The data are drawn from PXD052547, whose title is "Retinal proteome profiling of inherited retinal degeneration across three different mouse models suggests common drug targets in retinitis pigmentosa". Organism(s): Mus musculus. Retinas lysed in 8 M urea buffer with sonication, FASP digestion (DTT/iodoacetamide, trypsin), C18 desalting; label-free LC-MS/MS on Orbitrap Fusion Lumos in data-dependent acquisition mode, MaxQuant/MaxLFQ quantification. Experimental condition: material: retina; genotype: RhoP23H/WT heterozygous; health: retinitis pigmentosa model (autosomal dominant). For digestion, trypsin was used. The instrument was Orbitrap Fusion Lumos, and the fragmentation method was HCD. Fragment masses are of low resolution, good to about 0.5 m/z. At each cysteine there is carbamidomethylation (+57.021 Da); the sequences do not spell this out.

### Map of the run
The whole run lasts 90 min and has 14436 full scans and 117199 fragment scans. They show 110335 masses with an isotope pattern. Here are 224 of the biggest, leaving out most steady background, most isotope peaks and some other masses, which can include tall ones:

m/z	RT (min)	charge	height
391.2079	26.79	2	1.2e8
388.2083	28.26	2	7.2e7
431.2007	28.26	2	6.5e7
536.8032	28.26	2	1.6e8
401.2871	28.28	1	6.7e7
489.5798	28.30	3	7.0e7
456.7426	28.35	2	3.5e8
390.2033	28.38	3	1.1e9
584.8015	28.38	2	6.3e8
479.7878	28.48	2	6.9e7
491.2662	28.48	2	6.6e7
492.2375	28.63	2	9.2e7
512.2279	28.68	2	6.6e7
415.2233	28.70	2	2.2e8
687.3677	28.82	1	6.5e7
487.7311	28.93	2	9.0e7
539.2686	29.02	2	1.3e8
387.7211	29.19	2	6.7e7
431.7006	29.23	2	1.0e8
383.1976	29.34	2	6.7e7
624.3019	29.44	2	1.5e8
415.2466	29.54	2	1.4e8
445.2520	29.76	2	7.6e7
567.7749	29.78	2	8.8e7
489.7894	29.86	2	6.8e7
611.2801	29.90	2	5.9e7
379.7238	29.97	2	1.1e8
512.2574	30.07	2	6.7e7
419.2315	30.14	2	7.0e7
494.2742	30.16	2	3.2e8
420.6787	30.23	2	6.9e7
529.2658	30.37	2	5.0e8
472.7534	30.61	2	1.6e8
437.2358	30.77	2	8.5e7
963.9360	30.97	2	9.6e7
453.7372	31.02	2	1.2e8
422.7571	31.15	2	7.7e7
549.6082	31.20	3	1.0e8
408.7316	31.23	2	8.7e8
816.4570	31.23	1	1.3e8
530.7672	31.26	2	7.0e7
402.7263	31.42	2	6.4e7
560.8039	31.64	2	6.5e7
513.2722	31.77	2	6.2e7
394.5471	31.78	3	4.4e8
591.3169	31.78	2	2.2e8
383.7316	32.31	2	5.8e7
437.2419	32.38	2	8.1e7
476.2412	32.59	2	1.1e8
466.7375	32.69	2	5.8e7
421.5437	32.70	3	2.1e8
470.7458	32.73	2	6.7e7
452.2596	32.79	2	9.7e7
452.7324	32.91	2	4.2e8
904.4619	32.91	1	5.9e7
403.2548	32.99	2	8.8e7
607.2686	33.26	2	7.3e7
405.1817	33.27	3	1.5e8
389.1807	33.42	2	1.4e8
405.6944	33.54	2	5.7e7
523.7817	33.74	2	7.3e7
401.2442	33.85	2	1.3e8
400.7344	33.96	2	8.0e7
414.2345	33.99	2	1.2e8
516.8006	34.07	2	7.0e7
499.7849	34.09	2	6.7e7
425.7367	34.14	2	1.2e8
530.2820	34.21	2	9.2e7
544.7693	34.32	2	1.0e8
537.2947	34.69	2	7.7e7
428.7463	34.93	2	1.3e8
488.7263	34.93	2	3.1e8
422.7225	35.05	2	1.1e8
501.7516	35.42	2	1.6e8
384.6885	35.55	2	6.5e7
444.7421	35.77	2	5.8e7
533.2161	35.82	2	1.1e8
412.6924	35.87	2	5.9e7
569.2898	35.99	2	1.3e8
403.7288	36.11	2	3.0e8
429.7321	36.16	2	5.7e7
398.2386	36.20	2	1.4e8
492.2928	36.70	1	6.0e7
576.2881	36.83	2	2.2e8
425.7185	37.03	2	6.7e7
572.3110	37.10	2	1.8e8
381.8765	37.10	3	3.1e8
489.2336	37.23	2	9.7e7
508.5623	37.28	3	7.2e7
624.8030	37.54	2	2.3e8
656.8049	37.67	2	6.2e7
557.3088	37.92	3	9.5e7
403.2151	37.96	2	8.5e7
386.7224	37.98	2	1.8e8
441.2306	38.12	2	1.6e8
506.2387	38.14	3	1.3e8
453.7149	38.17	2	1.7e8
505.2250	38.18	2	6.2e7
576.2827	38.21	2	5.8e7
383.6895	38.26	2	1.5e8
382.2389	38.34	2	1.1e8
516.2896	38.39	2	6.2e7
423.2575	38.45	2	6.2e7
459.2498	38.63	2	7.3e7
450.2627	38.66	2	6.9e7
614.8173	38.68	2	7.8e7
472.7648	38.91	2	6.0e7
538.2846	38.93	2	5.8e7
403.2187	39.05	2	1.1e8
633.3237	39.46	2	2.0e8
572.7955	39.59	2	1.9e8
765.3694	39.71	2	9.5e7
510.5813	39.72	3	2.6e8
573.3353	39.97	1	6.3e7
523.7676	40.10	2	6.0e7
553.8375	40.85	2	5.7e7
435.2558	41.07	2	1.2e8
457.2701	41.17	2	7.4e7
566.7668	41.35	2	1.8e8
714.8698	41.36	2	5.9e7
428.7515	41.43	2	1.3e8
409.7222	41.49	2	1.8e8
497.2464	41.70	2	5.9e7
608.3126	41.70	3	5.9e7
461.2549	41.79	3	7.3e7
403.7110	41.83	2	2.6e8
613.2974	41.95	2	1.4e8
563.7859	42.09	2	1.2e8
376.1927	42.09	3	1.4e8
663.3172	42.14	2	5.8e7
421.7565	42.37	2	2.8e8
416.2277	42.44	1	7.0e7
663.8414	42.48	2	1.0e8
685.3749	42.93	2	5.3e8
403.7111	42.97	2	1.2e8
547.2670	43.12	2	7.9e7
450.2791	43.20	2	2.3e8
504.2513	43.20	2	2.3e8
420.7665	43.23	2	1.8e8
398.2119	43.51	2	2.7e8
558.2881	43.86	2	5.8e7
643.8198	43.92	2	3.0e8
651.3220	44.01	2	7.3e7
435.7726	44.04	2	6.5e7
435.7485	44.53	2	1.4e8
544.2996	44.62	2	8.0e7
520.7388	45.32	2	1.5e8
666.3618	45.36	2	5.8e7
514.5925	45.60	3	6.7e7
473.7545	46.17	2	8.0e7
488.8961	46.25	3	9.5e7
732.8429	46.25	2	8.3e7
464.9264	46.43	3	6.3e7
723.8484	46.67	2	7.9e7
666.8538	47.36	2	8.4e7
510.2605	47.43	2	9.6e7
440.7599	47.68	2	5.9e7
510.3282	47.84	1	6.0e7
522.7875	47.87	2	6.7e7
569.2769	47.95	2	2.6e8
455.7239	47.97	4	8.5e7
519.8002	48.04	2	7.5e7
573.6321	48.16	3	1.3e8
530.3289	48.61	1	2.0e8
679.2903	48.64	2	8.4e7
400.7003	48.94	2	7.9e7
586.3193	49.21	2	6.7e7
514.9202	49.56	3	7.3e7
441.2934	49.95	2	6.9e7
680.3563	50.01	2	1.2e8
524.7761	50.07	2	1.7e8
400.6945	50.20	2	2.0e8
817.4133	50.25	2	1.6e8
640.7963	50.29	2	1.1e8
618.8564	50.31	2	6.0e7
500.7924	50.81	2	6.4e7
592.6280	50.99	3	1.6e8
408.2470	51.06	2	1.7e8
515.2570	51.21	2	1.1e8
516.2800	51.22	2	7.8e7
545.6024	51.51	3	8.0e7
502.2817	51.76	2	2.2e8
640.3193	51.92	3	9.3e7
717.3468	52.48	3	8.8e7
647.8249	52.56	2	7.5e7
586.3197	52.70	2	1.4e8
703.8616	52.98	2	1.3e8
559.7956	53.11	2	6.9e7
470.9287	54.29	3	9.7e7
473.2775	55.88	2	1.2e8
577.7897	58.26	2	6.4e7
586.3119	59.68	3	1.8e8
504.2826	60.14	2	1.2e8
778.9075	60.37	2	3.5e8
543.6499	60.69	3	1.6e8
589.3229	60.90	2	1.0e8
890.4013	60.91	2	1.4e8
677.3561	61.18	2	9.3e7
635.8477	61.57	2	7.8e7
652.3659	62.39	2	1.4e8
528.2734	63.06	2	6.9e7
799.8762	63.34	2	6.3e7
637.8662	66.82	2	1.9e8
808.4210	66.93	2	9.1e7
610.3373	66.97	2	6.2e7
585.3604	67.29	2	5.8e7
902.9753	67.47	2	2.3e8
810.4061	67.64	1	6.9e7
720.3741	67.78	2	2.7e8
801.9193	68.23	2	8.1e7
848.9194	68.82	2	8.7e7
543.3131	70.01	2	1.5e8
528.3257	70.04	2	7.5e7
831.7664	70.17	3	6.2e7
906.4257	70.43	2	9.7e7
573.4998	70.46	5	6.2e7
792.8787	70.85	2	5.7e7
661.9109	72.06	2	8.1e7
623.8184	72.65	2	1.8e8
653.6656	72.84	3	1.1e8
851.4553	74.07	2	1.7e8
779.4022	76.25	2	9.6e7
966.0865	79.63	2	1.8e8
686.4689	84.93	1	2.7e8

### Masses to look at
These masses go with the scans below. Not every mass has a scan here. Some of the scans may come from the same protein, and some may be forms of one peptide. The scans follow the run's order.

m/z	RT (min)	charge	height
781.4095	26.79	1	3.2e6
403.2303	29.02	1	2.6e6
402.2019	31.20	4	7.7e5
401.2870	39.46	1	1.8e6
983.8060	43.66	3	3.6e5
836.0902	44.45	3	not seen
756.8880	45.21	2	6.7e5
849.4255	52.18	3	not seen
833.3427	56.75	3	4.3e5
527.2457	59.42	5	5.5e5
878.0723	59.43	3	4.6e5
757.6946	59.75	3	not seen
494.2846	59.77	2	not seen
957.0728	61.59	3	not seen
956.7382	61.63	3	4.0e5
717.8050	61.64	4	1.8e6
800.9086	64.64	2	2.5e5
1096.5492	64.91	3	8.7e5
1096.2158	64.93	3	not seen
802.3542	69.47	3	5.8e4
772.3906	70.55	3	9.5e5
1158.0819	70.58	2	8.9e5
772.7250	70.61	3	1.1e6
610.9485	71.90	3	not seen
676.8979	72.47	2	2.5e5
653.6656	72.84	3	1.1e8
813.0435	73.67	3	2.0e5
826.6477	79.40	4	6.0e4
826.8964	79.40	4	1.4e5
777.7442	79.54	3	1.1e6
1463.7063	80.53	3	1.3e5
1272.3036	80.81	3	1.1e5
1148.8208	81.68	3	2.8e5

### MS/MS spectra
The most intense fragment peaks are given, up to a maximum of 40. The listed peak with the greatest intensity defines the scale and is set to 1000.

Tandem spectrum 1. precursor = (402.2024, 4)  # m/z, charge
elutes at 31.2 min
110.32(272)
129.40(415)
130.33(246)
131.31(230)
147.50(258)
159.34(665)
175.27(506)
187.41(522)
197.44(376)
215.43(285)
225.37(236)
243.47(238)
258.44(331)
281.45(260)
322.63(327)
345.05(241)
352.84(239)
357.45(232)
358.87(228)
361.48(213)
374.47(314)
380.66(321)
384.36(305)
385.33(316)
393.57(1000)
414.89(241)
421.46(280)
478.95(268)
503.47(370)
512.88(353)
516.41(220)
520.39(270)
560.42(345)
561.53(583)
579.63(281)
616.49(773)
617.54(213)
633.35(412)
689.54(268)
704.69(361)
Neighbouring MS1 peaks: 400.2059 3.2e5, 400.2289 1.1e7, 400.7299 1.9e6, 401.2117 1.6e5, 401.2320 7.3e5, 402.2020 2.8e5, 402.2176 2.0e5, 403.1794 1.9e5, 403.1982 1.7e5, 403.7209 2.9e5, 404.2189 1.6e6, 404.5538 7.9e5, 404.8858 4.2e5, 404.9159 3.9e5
Peak assignments: 385.33: y3 +PLR; 393.57: y7++; 561.53: b6; 281.45: b6++; 689.54: b7 +K; 560.42: b11++; 175.27: y1 or b2
Possible identities:
#1 SSSPDSKMELGTPLR at M+1: highly likely, 90%

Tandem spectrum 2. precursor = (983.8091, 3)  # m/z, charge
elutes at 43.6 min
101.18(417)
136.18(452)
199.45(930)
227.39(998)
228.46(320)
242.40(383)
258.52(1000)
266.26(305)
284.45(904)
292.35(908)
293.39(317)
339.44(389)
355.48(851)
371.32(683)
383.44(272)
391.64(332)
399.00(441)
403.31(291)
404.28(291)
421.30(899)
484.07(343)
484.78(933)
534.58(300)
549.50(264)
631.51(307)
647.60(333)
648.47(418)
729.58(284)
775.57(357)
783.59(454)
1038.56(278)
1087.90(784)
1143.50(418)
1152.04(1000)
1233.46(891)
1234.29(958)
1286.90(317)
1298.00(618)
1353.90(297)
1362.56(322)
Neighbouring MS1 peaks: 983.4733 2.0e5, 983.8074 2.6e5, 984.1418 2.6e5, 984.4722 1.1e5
Peak assignments: 284.45: y2 +HK; 383.44: y3 +V; 783.59: y7; 729.58: y14++; 1038.56: y19++; 1152.04: y21++ +QV; 1362.56: y24++ +QEY; 227.39: b2 +IL; 355.48: b3 +Q; 647.60: b5 +EY; 266.26: y2-H2O; 199.45: a2; 775.57: b6 or b13++; 1233.46: y22++ or b22++; 136.18: Imm-Y
Possible identities:
#1 ILQEYQVQYTPQ[+0.9840]GDSDDGKGNQTVHK: less likely, 30%
#2 ILQEYQVQ[+0.9840]YTPQGDSDDGKGNQTVHK: less likely, 25%
#3 ILQEYQVQYTPQGDSDDGKGNQTVHK at M+1: less likely, 15%
#4 ILQEYQVQYTPQGDSDDGKGNQ[+0.9840]TVHK: less likely, 5%

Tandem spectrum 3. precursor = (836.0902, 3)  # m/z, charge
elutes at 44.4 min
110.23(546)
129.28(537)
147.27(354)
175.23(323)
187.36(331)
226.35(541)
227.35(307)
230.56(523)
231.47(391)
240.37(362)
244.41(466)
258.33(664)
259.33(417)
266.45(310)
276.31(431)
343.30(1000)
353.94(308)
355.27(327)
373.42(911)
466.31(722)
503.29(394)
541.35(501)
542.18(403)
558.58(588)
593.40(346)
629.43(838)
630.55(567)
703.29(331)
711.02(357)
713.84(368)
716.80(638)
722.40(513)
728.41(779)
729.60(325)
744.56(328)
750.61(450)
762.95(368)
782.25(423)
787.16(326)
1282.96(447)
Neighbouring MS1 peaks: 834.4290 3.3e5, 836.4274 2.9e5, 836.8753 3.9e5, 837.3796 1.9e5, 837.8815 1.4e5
Peak assignments: 147.27: y1 +K; 276.31: y2 +E; 503.29: y4 +LN; 703.29: y6 +AE; 129.28: y1-H2O; 110.23: Imm-H
Possible identities:
#1 EETPGQRPVVTETHQLAELNEK at M+1: about even, 45%

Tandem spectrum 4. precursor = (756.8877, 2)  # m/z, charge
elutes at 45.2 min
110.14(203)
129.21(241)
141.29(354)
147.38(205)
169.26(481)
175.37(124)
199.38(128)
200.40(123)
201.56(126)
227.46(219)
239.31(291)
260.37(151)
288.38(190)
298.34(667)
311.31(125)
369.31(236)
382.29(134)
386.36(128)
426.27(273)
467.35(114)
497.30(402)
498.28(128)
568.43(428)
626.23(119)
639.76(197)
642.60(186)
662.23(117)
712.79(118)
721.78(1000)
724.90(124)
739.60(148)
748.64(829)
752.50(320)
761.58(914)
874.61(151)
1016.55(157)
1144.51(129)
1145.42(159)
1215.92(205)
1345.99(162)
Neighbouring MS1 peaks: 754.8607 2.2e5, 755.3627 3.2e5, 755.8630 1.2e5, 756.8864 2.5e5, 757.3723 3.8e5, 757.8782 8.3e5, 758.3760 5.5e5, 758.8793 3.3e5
Peak assignments: 175.37: y1 +R; 288.38: y2 +L; 761.58: y6; 874.61: y7 +I; 1016.55: y9 +AA; 1215.92: y11 +AQ; 721.78: y13++ +PE; 169.26: b2 +AP; 298.34: b3 +E; 369.31: b4 +A; 497.30: b5 +Q; 568.43: b6 +A; 752.50: b8 +AI; 141.29: a2; 498.28: b5 M+1
Possible identities:
#1 APEAQAAISQEELR: almost certain, 99%

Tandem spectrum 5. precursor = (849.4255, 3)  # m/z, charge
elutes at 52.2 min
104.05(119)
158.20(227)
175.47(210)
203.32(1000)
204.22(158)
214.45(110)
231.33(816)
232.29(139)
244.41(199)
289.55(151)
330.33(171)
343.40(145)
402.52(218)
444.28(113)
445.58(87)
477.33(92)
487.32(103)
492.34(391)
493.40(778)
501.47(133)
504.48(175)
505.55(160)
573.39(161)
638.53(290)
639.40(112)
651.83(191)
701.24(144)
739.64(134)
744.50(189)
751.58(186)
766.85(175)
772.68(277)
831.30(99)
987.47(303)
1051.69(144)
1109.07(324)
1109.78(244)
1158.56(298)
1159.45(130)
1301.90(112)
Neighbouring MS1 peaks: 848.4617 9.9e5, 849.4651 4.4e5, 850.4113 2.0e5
Peak assignments: 175.47: y1 +R; 289.55: y3 +GG; 402.52: y4 +L; 501.47: y5 +V; 638.53: y6 +H; 751.58: y7 +L; 1301.90: y11; 651.83: y11++; 701.24: y12++ +V; 744.50: y13++ +S; 987.47: y19++; 1109.07: y21++ +NE; 231.33: b2 +MV; 330.33: b3 +V; 444.28: b4 +N; 573.39: b5 +E; 772.68: b22+++; 158.20: y1-NH3; 203.32: a2; 1158.56: b22++ or y22++; 639.40: y6 M+1
Possible identities:
#1 MVVNEGADGGQ[+0.9840]SVYHIHLHVLGGR: more likely than not, 75%
#2 MVVN[+0.9840]EGADGGQSVYHIHLHVLGGR: less likely, 10%
The fragments leave the site open.

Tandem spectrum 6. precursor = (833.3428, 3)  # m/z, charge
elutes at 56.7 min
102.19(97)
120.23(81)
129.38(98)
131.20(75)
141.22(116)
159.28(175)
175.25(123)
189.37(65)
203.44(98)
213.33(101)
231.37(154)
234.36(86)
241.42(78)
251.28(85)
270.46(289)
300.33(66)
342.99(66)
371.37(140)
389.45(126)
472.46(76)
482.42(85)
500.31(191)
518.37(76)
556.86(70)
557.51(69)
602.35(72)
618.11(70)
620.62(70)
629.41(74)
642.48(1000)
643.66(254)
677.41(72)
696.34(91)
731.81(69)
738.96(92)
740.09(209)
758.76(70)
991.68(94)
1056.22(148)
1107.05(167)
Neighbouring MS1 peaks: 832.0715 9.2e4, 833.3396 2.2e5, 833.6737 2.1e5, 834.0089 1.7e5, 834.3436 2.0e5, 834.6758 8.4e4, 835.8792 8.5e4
Peak assignments: 175.25: y1 +R; 642.48: y5; 556.86: y9++; 618.11: y16+++; 159.28: b2 +AS; 389.45: b4 +ET; 518.37: b5 +E; 141.22: b2-H2O; 371.37: b4-H2O; 500.31: b5-H2O; 629.41: b6-H2O; 131.20: a2; 120.23: Imm-F; 643.66: y5 M+1
Possible identities:
#1 ASETEEN[+0.9840]GSDSFMHSMDPQLER: about even, 50%
#2 ASETEENGSDSFMHSMDPQLER at M+1: less likely, 20%
#3 ASETEENGSDSFMHSMDPQ[+0.9840]LER: less likely, 10%

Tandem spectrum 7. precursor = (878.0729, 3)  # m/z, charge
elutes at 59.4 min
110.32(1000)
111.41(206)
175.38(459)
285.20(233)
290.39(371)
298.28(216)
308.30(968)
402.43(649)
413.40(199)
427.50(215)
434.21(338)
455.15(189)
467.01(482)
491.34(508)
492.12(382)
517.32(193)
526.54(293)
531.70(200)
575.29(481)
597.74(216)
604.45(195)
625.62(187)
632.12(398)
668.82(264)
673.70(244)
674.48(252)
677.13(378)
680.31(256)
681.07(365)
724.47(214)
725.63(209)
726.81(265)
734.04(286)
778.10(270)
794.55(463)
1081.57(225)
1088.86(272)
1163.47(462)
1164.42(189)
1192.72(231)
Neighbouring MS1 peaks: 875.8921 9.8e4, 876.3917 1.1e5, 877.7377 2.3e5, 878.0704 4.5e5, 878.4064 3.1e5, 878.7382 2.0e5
Peak assignments: 175.38: y1 +R; 402.43: y3 +NL; 517.32: y4 +D; 794.55: y6 +NY; 1192.72: y9 +NFH; 677.13: y10++ +C; 726.81: y17+++; 308.30: b3 +GIH; 434.21: b7++; 724.47: a6 or y11-H2O++; 110.32: Imm-H
Possible identities:
#1 GIHFCHDLVSLCNFHNYDNLR at M+1: highly likely, 85%

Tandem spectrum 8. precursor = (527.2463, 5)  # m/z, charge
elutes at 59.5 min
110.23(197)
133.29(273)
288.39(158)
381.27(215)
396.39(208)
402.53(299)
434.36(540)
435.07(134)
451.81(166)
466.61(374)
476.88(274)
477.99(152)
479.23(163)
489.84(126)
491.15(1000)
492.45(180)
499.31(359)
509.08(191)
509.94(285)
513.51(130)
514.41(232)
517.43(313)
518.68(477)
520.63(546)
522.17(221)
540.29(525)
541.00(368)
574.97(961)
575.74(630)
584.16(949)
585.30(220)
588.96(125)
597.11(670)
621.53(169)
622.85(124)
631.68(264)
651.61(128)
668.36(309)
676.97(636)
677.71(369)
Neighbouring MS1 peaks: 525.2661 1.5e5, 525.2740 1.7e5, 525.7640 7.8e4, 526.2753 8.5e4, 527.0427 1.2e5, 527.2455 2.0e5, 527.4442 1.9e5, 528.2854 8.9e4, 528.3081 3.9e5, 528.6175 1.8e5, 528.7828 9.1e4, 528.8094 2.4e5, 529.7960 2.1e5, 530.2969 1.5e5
Peak assignments: 288.39: y2 +LR; 517.43: y4 +DN; 676.97: y10++; 451.81: y10+++; 434.36: b7++; 584.16: b10++ +LVS; 651.61: b16+++; 518.68: b13+++ or y12+++; 110.23: Imm-H
Possible identities:
#1 GIHFCHDLVSLCNFHNYDNLR at M+1: highly likely, 85%

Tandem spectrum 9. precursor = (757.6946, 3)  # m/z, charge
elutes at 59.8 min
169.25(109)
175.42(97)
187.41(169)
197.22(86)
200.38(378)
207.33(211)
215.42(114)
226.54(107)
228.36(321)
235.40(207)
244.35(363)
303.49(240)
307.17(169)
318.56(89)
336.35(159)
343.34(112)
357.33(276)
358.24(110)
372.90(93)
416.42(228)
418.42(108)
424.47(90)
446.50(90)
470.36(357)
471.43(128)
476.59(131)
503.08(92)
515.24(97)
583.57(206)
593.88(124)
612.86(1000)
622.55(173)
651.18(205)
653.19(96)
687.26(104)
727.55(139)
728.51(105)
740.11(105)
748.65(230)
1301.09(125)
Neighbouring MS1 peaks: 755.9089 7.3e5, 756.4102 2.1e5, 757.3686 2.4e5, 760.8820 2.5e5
Peak assignments: 175.42: y1 +R; 303.49: y2 +Q; 416.42: y3 +L; 612.86: y5 +PV; 307.17: y5++; 727.55: y6 +D; 228.36: b2 +NI; 357.33: b3 +E; 470.36: b4 +L; 583.57: b5 +I; 622.55: b10++; 651.18: b11++ +G; 200.38: a2; 471.43: b4 M+1
Possible identities:
#1 NIELICQENEGENDPVLQR at M+1: more likely than not, 65%
#2 NIELICQEN[+0.9840]EGENDPVLQR: less likely, 15%
#3 NIELICQENEGEN[+0.9840]DPVLQR: less likely, 5%
#4 NIELICQ[+0.9840]ENEGENDPVLQR: less likely, 5%

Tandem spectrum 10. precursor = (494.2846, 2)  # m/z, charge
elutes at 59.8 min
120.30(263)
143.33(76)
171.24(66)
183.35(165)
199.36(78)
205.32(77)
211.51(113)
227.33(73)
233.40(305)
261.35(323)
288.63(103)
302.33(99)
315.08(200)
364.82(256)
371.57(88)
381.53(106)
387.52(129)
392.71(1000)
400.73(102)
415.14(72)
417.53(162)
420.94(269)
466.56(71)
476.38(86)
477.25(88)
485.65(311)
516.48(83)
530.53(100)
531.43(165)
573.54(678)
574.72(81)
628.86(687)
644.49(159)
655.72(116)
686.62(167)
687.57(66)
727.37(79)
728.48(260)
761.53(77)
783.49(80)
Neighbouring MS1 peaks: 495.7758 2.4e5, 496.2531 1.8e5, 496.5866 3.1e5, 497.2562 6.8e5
Peak assignments: 417.53: y3 +ELR; 516.48: y4 +V; 573.54: y5 +G; 686.62: y6 +L; 392.71: y7++ +P; 420.94: y8++ +G; 205.32: b2 +FG; 302.33: b3 +P; 485.65: p-H2O++; 574.72: y5 M+1; 687.57: y6 M+1
Possible identities:
#1 FGPLGVELR: almost certain, 99%

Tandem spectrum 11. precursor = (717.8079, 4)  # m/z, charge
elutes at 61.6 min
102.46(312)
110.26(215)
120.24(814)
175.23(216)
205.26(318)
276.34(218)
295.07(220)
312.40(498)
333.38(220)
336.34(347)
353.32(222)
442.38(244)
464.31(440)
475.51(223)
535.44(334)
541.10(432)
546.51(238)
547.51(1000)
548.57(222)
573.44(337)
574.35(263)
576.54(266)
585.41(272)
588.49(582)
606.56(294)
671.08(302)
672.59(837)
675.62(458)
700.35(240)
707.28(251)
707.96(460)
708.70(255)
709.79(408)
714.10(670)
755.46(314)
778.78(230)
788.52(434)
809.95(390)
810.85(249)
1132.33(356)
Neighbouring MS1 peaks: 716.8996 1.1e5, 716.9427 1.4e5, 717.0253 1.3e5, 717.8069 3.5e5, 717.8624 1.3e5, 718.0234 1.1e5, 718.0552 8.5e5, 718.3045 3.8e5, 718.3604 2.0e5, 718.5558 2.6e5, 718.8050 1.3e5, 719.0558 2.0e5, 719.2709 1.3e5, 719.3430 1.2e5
Peak assignments: 175.23: y1 +R; 312.40: y2 +H; 588.49: y4 +FE; 295.07: y4++; 672.59: y10++; 707.96: y11++ +A; 809.95: y13++ +GF; 573.44: y14+++ +V; 1132.33: y19++; 755.46: y19+++; 336.34: b3 +MGF; 464.31: b4 +Q; 535.44: b5 +A; 606.56: b6 +A; 576.54: b11++; 110.26: Imm-H; 120.24: Imm-F
Possible identities:
#1 MGFQAATDEEAVGFAHCDDLDFEHR: almost certain, 99%

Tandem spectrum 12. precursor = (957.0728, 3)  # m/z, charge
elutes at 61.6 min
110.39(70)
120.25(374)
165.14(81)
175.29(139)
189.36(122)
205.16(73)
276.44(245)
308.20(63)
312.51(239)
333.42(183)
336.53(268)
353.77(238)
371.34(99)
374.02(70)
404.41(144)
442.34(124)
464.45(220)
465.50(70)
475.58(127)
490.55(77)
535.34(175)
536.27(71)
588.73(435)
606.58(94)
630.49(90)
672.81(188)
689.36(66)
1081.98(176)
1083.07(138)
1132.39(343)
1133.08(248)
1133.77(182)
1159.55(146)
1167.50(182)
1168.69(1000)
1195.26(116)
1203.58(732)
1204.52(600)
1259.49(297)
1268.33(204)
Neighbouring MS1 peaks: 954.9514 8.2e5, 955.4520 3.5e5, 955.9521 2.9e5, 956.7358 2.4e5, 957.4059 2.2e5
Peak assignments: -
Possible identities: unidentified

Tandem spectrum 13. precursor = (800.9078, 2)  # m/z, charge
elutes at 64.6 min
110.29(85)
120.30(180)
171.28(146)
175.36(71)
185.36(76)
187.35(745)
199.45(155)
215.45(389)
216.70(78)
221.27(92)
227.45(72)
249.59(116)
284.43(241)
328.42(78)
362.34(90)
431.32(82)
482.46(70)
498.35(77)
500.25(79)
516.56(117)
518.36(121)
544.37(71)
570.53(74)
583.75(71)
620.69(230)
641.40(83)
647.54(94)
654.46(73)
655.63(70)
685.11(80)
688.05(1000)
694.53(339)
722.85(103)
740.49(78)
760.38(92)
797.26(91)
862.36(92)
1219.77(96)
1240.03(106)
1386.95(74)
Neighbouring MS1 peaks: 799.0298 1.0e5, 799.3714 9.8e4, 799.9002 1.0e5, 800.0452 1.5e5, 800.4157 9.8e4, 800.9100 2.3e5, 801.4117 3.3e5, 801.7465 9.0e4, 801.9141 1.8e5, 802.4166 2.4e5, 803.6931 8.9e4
Peak assignments: 518.36: y4; 647.54: y5 +E; 760.38: y6 +L; 1240.03: y10; 620.69: y10++; 1386.95: y11 +F; 215.45: b2 +TI; 362.34: b3 +F; 500.25: y4-H2O; 685.11: y11-H2O++; 187.35: a2; 120.30: Imm-F
Possible identities:
#1 TIFTSYQLEELEK: highly likely, 90%

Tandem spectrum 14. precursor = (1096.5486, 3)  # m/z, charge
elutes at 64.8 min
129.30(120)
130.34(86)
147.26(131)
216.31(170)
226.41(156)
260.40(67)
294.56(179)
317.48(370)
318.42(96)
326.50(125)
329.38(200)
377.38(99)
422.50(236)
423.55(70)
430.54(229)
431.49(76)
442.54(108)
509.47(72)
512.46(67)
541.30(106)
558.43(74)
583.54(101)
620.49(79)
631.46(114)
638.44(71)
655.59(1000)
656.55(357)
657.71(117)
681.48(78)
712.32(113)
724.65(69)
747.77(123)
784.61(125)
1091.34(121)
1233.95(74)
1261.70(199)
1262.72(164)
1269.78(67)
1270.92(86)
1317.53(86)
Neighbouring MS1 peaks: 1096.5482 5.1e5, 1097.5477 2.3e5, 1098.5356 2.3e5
Peak assignments: 147.26: y1 +K; 260.40: y2 +L; 317.48: y3 +G; 430.54: y4 +L; 558.43: y5 +Q; 655.59: y6 +P; 784.61: y7 +E; 1269.78: y11; 1270.92: y23++; 226.41: b2 +KP; 422.50: b4 +PV; 747.77: b7 +PLD; 724.65: b13++; 129.30: y1-H2O; 423.55: b4 M+1; 431.49: y4 M+1; 656.55: y6 M+1
Possible identities:
#1 KPPVPLDWAEVQSQGEANADQQNEPQLGLK at M+1: more likely than not, 65%
#2 KPPVPLDWAEVQ[+0.9840]SQGEANADQQNEPQLGLK: less likely, 10%
#3 KPPVPLDWAEVQSQGEAN[+0.9840]ADQQNEPQLGLK: less likely, 5%

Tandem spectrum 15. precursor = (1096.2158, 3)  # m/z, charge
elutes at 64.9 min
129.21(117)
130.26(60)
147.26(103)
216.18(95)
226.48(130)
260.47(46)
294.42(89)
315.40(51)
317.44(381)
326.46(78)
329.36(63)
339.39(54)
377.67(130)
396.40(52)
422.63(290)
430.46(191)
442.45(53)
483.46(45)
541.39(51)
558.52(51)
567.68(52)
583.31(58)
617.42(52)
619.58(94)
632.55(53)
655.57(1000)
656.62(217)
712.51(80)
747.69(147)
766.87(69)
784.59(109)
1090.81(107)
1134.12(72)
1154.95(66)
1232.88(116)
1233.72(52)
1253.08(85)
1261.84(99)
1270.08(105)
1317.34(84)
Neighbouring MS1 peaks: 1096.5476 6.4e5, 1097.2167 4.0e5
Peak assignments: 147.26: y1 +K; 317.44: y3 +GL; 430.46: y4 +L; 558.52: y5 +Q; 655.57: y6 +P; 784.59: y7 +E; 1154.95: y10 +QQN; 1270.08: y11 +D; 226.48: b2 +KP; 422.63: b4 +PV; 632.55: b6 +PL; 747.69: b7 +D; 567.68: b10++ +WAE; 1232.88: b11 +V; 129.21: y1-H2O; 1261.84: y23-H2O++; 656.62: y6 M+1; 1233.72: b11 M+1
Possible identities:
#1 KPPVPLDWAEVQSQGEANADQQNEPQLGLK: almost certain, 99%

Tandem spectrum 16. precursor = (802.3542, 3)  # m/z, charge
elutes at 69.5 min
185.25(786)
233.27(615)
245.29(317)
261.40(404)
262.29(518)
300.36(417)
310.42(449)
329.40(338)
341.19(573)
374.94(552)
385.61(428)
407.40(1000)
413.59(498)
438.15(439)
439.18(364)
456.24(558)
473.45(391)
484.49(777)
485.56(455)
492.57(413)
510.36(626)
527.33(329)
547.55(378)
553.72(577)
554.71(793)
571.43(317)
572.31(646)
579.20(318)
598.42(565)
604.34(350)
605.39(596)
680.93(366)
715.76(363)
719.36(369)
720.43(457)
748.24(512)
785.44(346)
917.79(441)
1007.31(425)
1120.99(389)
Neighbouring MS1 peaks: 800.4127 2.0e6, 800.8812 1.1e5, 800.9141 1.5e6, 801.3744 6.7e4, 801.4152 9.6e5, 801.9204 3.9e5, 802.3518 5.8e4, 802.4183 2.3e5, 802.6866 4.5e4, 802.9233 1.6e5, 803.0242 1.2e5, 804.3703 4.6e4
Peak assignments: 310.42: y2 +YK; 407.40: y3 +P; 748.24: y6 +PED; 917.79: y14++; 245.29: b2 +EN[+0.9840]; 473.45: b4 +NN
Possible identities:
#1 EN[+0.9840]NNVNYDWIHWAPEDPYK: more likely than not, 70%
#2 ENN[+0.9840]NVNYDWIHWAPEDPYK: less likely, 5%
The fragments leave the site open.

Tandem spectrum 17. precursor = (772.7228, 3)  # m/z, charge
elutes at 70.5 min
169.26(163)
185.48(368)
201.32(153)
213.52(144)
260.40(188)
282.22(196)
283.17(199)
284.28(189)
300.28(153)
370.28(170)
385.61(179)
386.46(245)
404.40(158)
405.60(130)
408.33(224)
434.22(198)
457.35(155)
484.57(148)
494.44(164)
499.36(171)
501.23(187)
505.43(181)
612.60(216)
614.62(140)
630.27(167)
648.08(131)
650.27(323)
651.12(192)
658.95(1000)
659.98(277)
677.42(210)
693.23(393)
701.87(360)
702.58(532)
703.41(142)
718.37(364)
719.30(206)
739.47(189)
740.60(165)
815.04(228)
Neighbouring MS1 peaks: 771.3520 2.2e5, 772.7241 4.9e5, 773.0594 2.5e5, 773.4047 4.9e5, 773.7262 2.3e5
Peak assignments: 260.40: y2 +LK; 718.37: y7; 701.87: y14++; 630.27: b5; 719.30: y7 M+1
Possible identities:
#1 ENCLILAVSPANSDLANSDALK at M+1: less likely, 30%
#2 ENCLILAVSPANSDLAN[+0.9840]SDALK: less likely, 15%
#3 ENCLILAVSPAN[+0.9840]SDLANSDALK: less likely, 10%

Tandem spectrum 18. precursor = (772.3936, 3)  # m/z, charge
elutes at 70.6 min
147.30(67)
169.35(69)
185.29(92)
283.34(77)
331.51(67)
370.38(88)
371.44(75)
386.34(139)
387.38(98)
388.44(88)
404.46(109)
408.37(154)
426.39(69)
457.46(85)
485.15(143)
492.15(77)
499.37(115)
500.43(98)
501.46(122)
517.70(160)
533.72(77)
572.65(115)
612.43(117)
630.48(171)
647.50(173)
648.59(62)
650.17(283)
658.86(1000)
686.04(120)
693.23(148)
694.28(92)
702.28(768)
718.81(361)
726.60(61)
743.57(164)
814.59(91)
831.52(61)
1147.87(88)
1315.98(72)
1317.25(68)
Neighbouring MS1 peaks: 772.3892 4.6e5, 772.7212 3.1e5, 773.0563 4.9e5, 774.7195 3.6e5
Peak assignments: 147.30: y1 +K; 331.51: y3 +AL; 647.50: y6 +NSD; 831.52: y8 +LA; 517.70: y10++ +SD; 1147.87: y11 +N; 1315.98: y13 +PA; 702.28: y14++ +S; 630.48: b5; 743.57: b6 +L; 814.59: b7 +A; 457.46: b8++ +V; 693.23: y14-H2O++; 386.34: b3-H2O; 499.37: b4-H2O; 612.43: b5-H2O; 726.60: b6-NH3; 648.59: y6 M+1
Possible identities:
#1 ENCLILAVSPANSDLANSDALK: almost certain, 99%

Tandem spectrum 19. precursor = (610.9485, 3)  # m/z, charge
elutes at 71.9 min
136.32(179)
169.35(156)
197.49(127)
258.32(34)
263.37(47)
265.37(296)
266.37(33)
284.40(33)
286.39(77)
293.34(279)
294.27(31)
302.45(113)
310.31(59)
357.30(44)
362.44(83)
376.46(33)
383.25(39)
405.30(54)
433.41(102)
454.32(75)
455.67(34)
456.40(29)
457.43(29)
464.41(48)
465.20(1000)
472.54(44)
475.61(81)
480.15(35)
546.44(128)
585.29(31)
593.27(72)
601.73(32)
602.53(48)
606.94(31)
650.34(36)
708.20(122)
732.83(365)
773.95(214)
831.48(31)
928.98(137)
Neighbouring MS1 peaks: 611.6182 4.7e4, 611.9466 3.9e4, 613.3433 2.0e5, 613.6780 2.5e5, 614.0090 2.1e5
Peak assignments: 585.29: y5; 293.34: y5++; 606.94: y10++; 650.34: y11++ +S; 708.20: y12++ +D; 454.32: y4-H2O; 465.20: b9-H2O++
Possible identities:
#1 DGIMDSCAPWLLGMHK: highly likely, 90%

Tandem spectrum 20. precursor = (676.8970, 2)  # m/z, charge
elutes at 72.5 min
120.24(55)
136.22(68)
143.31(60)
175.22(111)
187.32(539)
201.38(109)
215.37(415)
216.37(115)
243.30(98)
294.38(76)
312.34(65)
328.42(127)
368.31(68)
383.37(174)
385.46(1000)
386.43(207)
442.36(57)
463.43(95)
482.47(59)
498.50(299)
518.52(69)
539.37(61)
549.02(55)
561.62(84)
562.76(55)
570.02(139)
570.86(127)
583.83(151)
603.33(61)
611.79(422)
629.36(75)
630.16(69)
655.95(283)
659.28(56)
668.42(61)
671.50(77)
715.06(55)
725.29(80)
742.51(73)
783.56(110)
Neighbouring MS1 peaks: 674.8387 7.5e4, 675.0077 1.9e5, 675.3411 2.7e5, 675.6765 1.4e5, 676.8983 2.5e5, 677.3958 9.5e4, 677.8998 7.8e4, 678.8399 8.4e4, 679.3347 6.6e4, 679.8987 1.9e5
Peak assignments: 175.22: y1 +R; 385.46: y3 +PL; 498.50: y4 +L; 611.79: y5 +L; 570.02: y9++; 215.37: b2 +DV; 328.42: b3 +L; 742.51: b6 +ENK[+43.0058]; 368.31: y3-NH3; 187.32: a2; 386.43: y3 M+1
Possible identities:
#1 DVLENK[+43.0058]LLPLR: highly likely, 90%

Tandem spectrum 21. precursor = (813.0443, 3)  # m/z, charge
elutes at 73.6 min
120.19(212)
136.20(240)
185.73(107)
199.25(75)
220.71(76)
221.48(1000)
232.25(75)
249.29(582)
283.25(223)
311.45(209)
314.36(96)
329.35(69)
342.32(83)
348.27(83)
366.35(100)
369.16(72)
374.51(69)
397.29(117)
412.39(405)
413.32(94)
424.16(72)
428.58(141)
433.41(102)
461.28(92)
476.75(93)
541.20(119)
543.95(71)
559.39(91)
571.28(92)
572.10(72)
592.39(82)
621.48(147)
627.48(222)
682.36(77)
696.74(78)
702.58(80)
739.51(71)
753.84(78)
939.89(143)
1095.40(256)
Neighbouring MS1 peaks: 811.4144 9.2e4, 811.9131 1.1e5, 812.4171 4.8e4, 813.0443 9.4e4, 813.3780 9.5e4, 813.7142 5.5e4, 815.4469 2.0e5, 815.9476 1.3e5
Peak assignments: -
Possible identities: unidentified

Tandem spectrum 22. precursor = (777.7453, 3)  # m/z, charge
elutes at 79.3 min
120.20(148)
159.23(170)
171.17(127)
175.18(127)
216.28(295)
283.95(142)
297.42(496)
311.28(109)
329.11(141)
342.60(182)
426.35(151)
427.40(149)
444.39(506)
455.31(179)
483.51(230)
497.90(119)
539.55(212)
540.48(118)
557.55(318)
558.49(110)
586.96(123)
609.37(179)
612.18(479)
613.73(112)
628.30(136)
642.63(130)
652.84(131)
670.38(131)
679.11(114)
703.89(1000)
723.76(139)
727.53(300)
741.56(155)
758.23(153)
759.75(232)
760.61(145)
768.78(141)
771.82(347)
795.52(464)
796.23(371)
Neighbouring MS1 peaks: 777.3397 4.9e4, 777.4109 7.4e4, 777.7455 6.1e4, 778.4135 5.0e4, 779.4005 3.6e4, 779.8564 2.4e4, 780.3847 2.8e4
Peak assignments: 175.18: y1 +R; 795.52: y14++; 216.28: b2 +NT; 444.39: b4 +LD; 557.55: b5 +L; 670.38: b6 +I; 741.56: b7 +A; 311.28: b3-H2O; 426.35: b4-H2O; 771.82: p-H2O+++; 159.23: Imm-W; 558.49: b5 M+1
Possible identities:
#1 NTLDLIAPSPADVQHWVQGLR at M+1: about even, 45%
#2 NTLDLIAPSPADVQ[+0.9840]HWVQGLR: less likely, 25%
#3 NTLDLIAPSPADVQHWVQ[+0.9840]GLR: less likely, 10%

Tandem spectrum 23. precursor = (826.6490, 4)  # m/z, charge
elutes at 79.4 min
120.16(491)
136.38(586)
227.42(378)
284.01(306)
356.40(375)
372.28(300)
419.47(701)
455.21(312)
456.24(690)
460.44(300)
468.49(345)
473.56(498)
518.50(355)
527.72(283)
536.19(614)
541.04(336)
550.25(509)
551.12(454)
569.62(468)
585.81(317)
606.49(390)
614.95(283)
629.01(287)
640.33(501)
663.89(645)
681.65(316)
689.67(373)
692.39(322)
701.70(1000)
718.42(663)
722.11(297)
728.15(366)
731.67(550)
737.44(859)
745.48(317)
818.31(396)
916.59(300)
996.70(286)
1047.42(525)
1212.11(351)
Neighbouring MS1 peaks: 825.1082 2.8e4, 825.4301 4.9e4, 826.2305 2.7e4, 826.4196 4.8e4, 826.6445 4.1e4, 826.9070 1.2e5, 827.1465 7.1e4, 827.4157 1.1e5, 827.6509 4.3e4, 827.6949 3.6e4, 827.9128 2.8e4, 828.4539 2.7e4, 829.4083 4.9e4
Peak assignments: 419.47: y3 +FPR; 916.59: y15++; 1047.42: y17++ +NF; 227.42: b2 +LI; 468.49: b10++; 550.25: b11++ +Y; 606.49: b12++ +L; 120.16: Imm-F; 136.38: Imm-Y
Possible identities:
#1 LITHGLGGEGYLNFMGNEFGHPEWLDFPR: highly likely, 90%

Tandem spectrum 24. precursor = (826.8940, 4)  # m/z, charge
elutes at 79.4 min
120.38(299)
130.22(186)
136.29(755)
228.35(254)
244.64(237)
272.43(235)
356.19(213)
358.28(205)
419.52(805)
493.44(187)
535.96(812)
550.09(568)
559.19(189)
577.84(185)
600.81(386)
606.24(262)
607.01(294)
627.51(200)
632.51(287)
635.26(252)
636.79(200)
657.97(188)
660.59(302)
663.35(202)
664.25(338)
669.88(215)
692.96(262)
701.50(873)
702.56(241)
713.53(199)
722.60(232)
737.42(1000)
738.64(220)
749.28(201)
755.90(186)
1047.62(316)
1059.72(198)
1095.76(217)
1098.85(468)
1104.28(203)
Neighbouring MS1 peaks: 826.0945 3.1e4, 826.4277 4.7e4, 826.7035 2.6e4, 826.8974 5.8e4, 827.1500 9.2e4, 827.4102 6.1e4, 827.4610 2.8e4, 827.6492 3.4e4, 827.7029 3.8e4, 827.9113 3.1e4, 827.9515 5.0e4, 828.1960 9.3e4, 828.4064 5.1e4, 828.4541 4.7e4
Peak assignments: 272.43: y2 +PR; 419.52: y3 +F; 1059.72: y8; 627.51: y10++ +GH; 660.59: y16+++; 1047.62: y17++ +N[+0.9840]; 1104.28: y18++ +L; 1098.85: b11; 550.09: b11++; 664.25: b13++ +LN[+0.9840]; 737.42: b14++ +F; 120.38: Imm-F; 136.29: Imm-Y
Possible identities:
#1 LITHGLGGEGYLN[+0.9840]FMGNEFGHPEWLDFPR: less likely, 35%
#2 LITHGLGGEGYLNFMGN[+0.9840]EFGHPEWLDFPR: less likely, 30%
The fragments leave the site open.

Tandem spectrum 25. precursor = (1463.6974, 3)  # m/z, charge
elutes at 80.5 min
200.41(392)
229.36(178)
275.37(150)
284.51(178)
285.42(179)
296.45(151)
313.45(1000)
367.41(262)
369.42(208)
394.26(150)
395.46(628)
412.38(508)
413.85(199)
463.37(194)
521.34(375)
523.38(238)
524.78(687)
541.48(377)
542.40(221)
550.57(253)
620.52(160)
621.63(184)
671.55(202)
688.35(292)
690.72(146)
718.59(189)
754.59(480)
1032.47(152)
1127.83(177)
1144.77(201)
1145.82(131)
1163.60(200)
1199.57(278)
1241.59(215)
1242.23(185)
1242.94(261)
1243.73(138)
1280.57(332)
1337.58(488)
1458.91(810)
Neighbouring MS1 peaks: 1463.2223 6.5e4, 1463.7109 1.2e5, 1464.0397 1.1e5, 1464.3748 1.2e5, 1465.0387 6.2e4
Peak assignments: 275.37: y2 +QK; 463.37: y4 +TS; 550.57: y5 +S; 1242.94: y11; 690.72: y12++ +H; 754.59: y14++ +AG; 1280.57: y23++; 1337.58: y24++ +N; 200.41: b2 +QA; 313.45: b3 +L; 412.38: b4 +V; 541.48: b5 +E; 688.35: b6 +F; 1144.77: b10; 296.45: b3-NH3; 394.26: b4-H2O; 395.46: b4-NH3; 523.38: b5-H2O; 671.55: b6-NH3; 285.42: a3
Possible identities:
#1 QALVEFEDVLGACNAVNYAADNQIYIAGHPAFVN[+0.9840]YSTSQK: less likely, 25%
#2 QALVEFEDVLGACNAVNYAADN[+0.9840]QIYIAGHPAFVNYSTSQK: less likely, 20%
#3 QALVEFEDVLGACNAVNYAADNQ[+0.9840]IYIAGHPAFVNYSTSQK: less likely, 10%
#4 QALVEFEDVLGACNAVN[+0.9840]YAADNQIYIAGHPAFVNYSTSQK: less likely, 10%
The fragments leave the site open.

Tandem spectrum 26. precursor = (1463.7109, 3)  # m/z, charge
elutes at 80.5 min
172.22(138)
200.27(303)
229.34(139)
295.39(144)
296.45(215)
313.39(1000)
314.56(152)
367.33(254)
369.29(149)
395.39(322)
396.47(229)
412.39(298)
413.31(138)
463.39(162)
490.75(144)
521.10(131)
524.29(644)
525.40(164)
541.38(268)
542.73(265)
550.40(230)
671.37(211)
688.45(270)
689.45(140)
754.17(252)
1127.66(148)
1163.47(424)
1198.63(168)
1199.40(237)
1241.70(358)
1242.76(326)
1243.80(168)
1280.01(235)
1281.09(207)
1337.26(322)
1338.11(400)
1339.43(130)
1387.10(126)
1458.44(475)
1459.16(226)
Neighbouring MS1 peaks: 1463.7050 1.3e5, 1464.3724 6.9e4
Peak assignments: 463.39: y4; 550.40: y5 +S; 1241.70: y11; 754.17: y14++ +AGH; 1280.01: y23++; 200.27: b2 +QA; 313.39: b3 +L; 412.39: b4 +V; 541.38: b5 +E; 688.45: b6 +F; 395.39: b4-NH3; 524.29: b5-NH3; 671.37: b6-NH3; 172.22: a2; 525.40: b5-NH3 M+1; 689.45: b6 M+1; 1242.76: y11 M+1
Possible identities:
#1 QALVEFEDVLGACNAVNYAADNQIYIAGHPAFVNYSTSQK at M+1: less likely, 30%
#2 QALVEFEDVLGACNAVNYAADN[+0.9840]QIYIAGHPAFVNYSTSQK: less likely, 25%
#3 QALVEFEDVLGACNAVNYAADNQ[+0.9840]IYIAGHPAFVNYSTSQK: less likely, 15%
#4 QALVEFEDVLGACNAVNYAADNQIYIAGHPAFVN[+0.9840]YSTSQK: less likely, 5%

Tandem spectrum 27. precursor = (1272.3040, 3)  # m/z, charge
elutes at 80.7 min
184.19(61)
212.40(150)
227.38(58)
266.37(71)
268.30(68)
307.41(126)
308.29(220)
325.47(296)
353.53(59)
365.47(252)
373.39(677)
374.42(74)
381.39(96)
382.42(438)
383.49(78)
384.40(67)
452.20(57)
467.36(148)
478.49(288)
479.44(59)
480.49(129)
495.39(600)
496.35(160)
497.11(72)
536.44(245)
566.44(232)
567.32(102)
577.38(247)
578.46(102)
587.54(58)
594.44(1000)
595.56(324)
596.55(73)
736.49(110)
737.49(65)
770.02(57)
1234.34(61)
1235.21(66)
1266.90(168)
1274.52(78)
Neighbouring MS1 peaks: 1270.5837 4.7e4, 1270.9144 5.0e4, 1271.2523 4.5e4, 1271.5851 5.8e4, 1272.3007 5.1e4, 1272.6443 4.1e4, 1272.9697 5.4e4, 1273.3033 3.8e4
Peak assignments: 373.39: y3 +PEK; 536.44: y4 +Y; 736.49: y6 +EA; 1234.34: y33+++; 212.40: b2 +NP; 325.47: b3 +L; 382.42: b4 +G; 495.39: b5 +L; 594.44: b6 +V; 307.41: b3-H2O; 308.29: b3-NH3; 365.47: b4-NH3; 478.49: b5-NH3; 577.38: b6-NH3; 184.19: a2; 467.36: a5; 566.44: a6; 374.42: y3 M+1; 383.49: b4 M+1; 479.44: b5-NH3 M+1; 496.35: b5 M+1; 578.46: b6-NH3 M+1; 595.56: b6 M+1; 737.49: y6 M+1
Possible identities:
#1 NPLGLVPVLENSQGHLVTESVITCEYLDEAYPEK at M+1: about even, 55%

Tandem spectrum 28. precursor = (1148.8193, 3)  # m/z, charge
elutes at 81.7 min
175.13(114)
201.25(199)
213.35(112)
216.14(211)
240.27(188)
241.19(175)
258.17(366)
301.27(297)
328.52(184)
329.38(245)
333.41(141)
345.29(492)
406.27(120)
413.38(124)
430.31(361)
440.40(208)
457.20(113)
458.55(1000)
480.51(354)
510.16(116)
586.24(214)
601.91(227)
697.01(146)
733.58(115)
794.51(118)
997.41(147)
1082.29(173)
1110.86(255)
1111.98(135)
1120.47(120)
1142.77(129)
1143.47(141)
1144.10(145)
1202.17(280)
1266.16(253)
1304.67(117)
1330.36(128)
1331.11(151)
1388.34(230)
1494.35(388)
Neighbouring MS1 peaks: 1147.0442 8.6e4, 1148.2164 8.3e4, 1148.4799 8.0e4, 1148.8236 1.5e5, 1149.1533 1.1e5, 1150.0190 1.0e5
Peak assignments: 175.13: y1 +R; 333.41: y3 +AS; 480.51: y4 +F; 794.51: y7 +AQD; 601.91: y11++; 1120.47: y19++; 1266.16: y21++ +EY; 1388.34: y23++ +DE; 1494.35: y25++ +PD; 1082.29: y28+++ +GAE; 201.25: b2 +LS; 258.17: b3 +G; 329.38: b4 +A; 458.55: b5 +E; 240.27: b3-H2O; 440.40: b5-H2O; 301.27: a4; 430.31: a5
Possible identities:
#1 LSGAEPDDEEYQ[+0.9840]EFEEMLEHAEAAQDFASR: more likely than not, 65%
#2 LSGAEPDDEEYQEFEEMLEHAEAAQDFASR at M+1: less likely, 10%
The extra dalton could be deamidation or an isotope peak.

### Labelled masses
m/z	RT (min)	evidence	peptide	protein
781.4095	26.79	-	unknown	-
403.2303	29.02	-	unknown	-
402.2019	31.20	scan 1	SSSPDSKMELGTPLR at M+1	Srrm2
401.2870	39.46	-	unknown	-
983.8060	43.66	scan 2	ILQEYQVQYTPQ[+0.9840]GDSDDGKGNQTVHK (only a guess)	Gls, if the peptide is right
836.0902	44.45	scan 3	EETPGQRPVVTETHQLAELNEK at M+1 (only a guess)	Srrm2, if the peptide is right
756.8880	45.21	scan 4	APEAQAAISQEELR	Vsx2
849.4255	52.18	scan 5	MVVNEGADGGQ[+0.9840]SVYHIHLHVLGGR (site uncertain)	Hint1
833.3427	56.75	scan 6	ASETEEN[+0.9840]GSDSFMHSMDPQLER (only a guess)	Dnm1, if the peptide is right
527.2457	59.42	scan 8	GIHFCHDLVSLCNFHNYDNLR at M+1	Gls
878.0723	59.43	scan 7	GIHFCHDLVSLCNFHNYDNLR at M+1	Gls
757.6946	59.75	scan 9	NIELICQENEGENDPVLQR at M+1 (modification uncertain)	Mapre1
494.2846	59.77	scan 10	FGPLGVELR	Polg2
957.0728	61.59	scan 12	unknown	-
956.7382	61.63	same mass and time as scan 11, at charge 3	MGFQAATDEEAVGFAHCDDLDFEHR	Slc32a1
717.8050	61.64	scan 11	MGFQAATDEEAVGFAHCDDLDFEHR	Slc32a1
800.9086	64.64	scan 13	TIFTSYQLEELEK	Vsx2
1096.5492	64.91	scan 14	KPPVPLDWAEVQSQGEANADQQNEPQLGLK at M+1 (uncertain)	Uba2, if the peptide is right
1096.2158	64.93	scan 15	KPPVPLDWAEVQSQGEANADQQNEPQLGLK	Uba2
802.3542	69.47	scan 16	EN[+0.9840]NNVNYDWIHWAPEDPYK (uncertain)	Gbe1, if the peptide is right
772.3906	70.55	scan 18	ENCLILAVSPANSDLANSDALK	Dnm1
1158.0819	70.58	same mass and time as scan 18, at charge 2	ENCLILAVSPANSDLANSDALK	Dnm1
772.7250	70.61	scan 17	ENCLILAVSPANSDLANSDALK at M+1 (only a guess)	Dnm1, if the peptide is right
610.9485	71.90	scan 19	DGIMDSCAPWLLGMHK	Vsx2
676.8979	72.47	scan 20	DVLENK[+43.0058]LLPLR	Dnm1 (or a close relative)
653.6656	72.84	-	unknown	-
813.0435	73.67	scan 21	unknown	-
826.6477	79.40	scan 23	LITHGLGGEGYLNFMGNEFGHPEWLDFPR	Gbe1
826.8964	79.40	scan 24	LITHGLGGEGYLN[+0.9840]FMGNEFGHPEWLDFPR (only a guess)	Gbe1, if the peptide is right
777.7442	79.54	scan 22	NTLDLIAPSPADVQHWVQGLR at M+1 (only a guess)	Plcd1, if the peptide is right
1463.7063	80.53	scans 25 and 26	QALVEFEDVLGACNAVNYAADNQIYIAGHPAFVNYSTSQK at M+1 (only a guess)	Hnrnpl, if the peptide is right
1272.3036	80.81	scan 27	NPLGLVPVLENSQGHLVTESVITCEYLDEAYPEK at M+1 (uncertain)	Gsto1, if the peptide is right
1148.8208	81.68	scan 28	LSGAEPDDEEYQ[+0.9840]EFEEMLEHAEAAQDFASR (uncertain)	Vmp1, if the peptide is right

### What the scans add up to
- Scans 4, 13 and 19: 3 peptides of Visual system homeobox 2 (Vsx2, Q61412). These scans cover residues 153-165, 242-257 and 289-302 of its 361 residues.
- Scans 18 and 20: 2 peptides of Dynamin-1 (Dnm1, P39053). These scans cover residues 167-188 and 218-228 of its 867 residues. 1 of the peptides could also come from a close relative. Scans 6 and 17 may belong here too.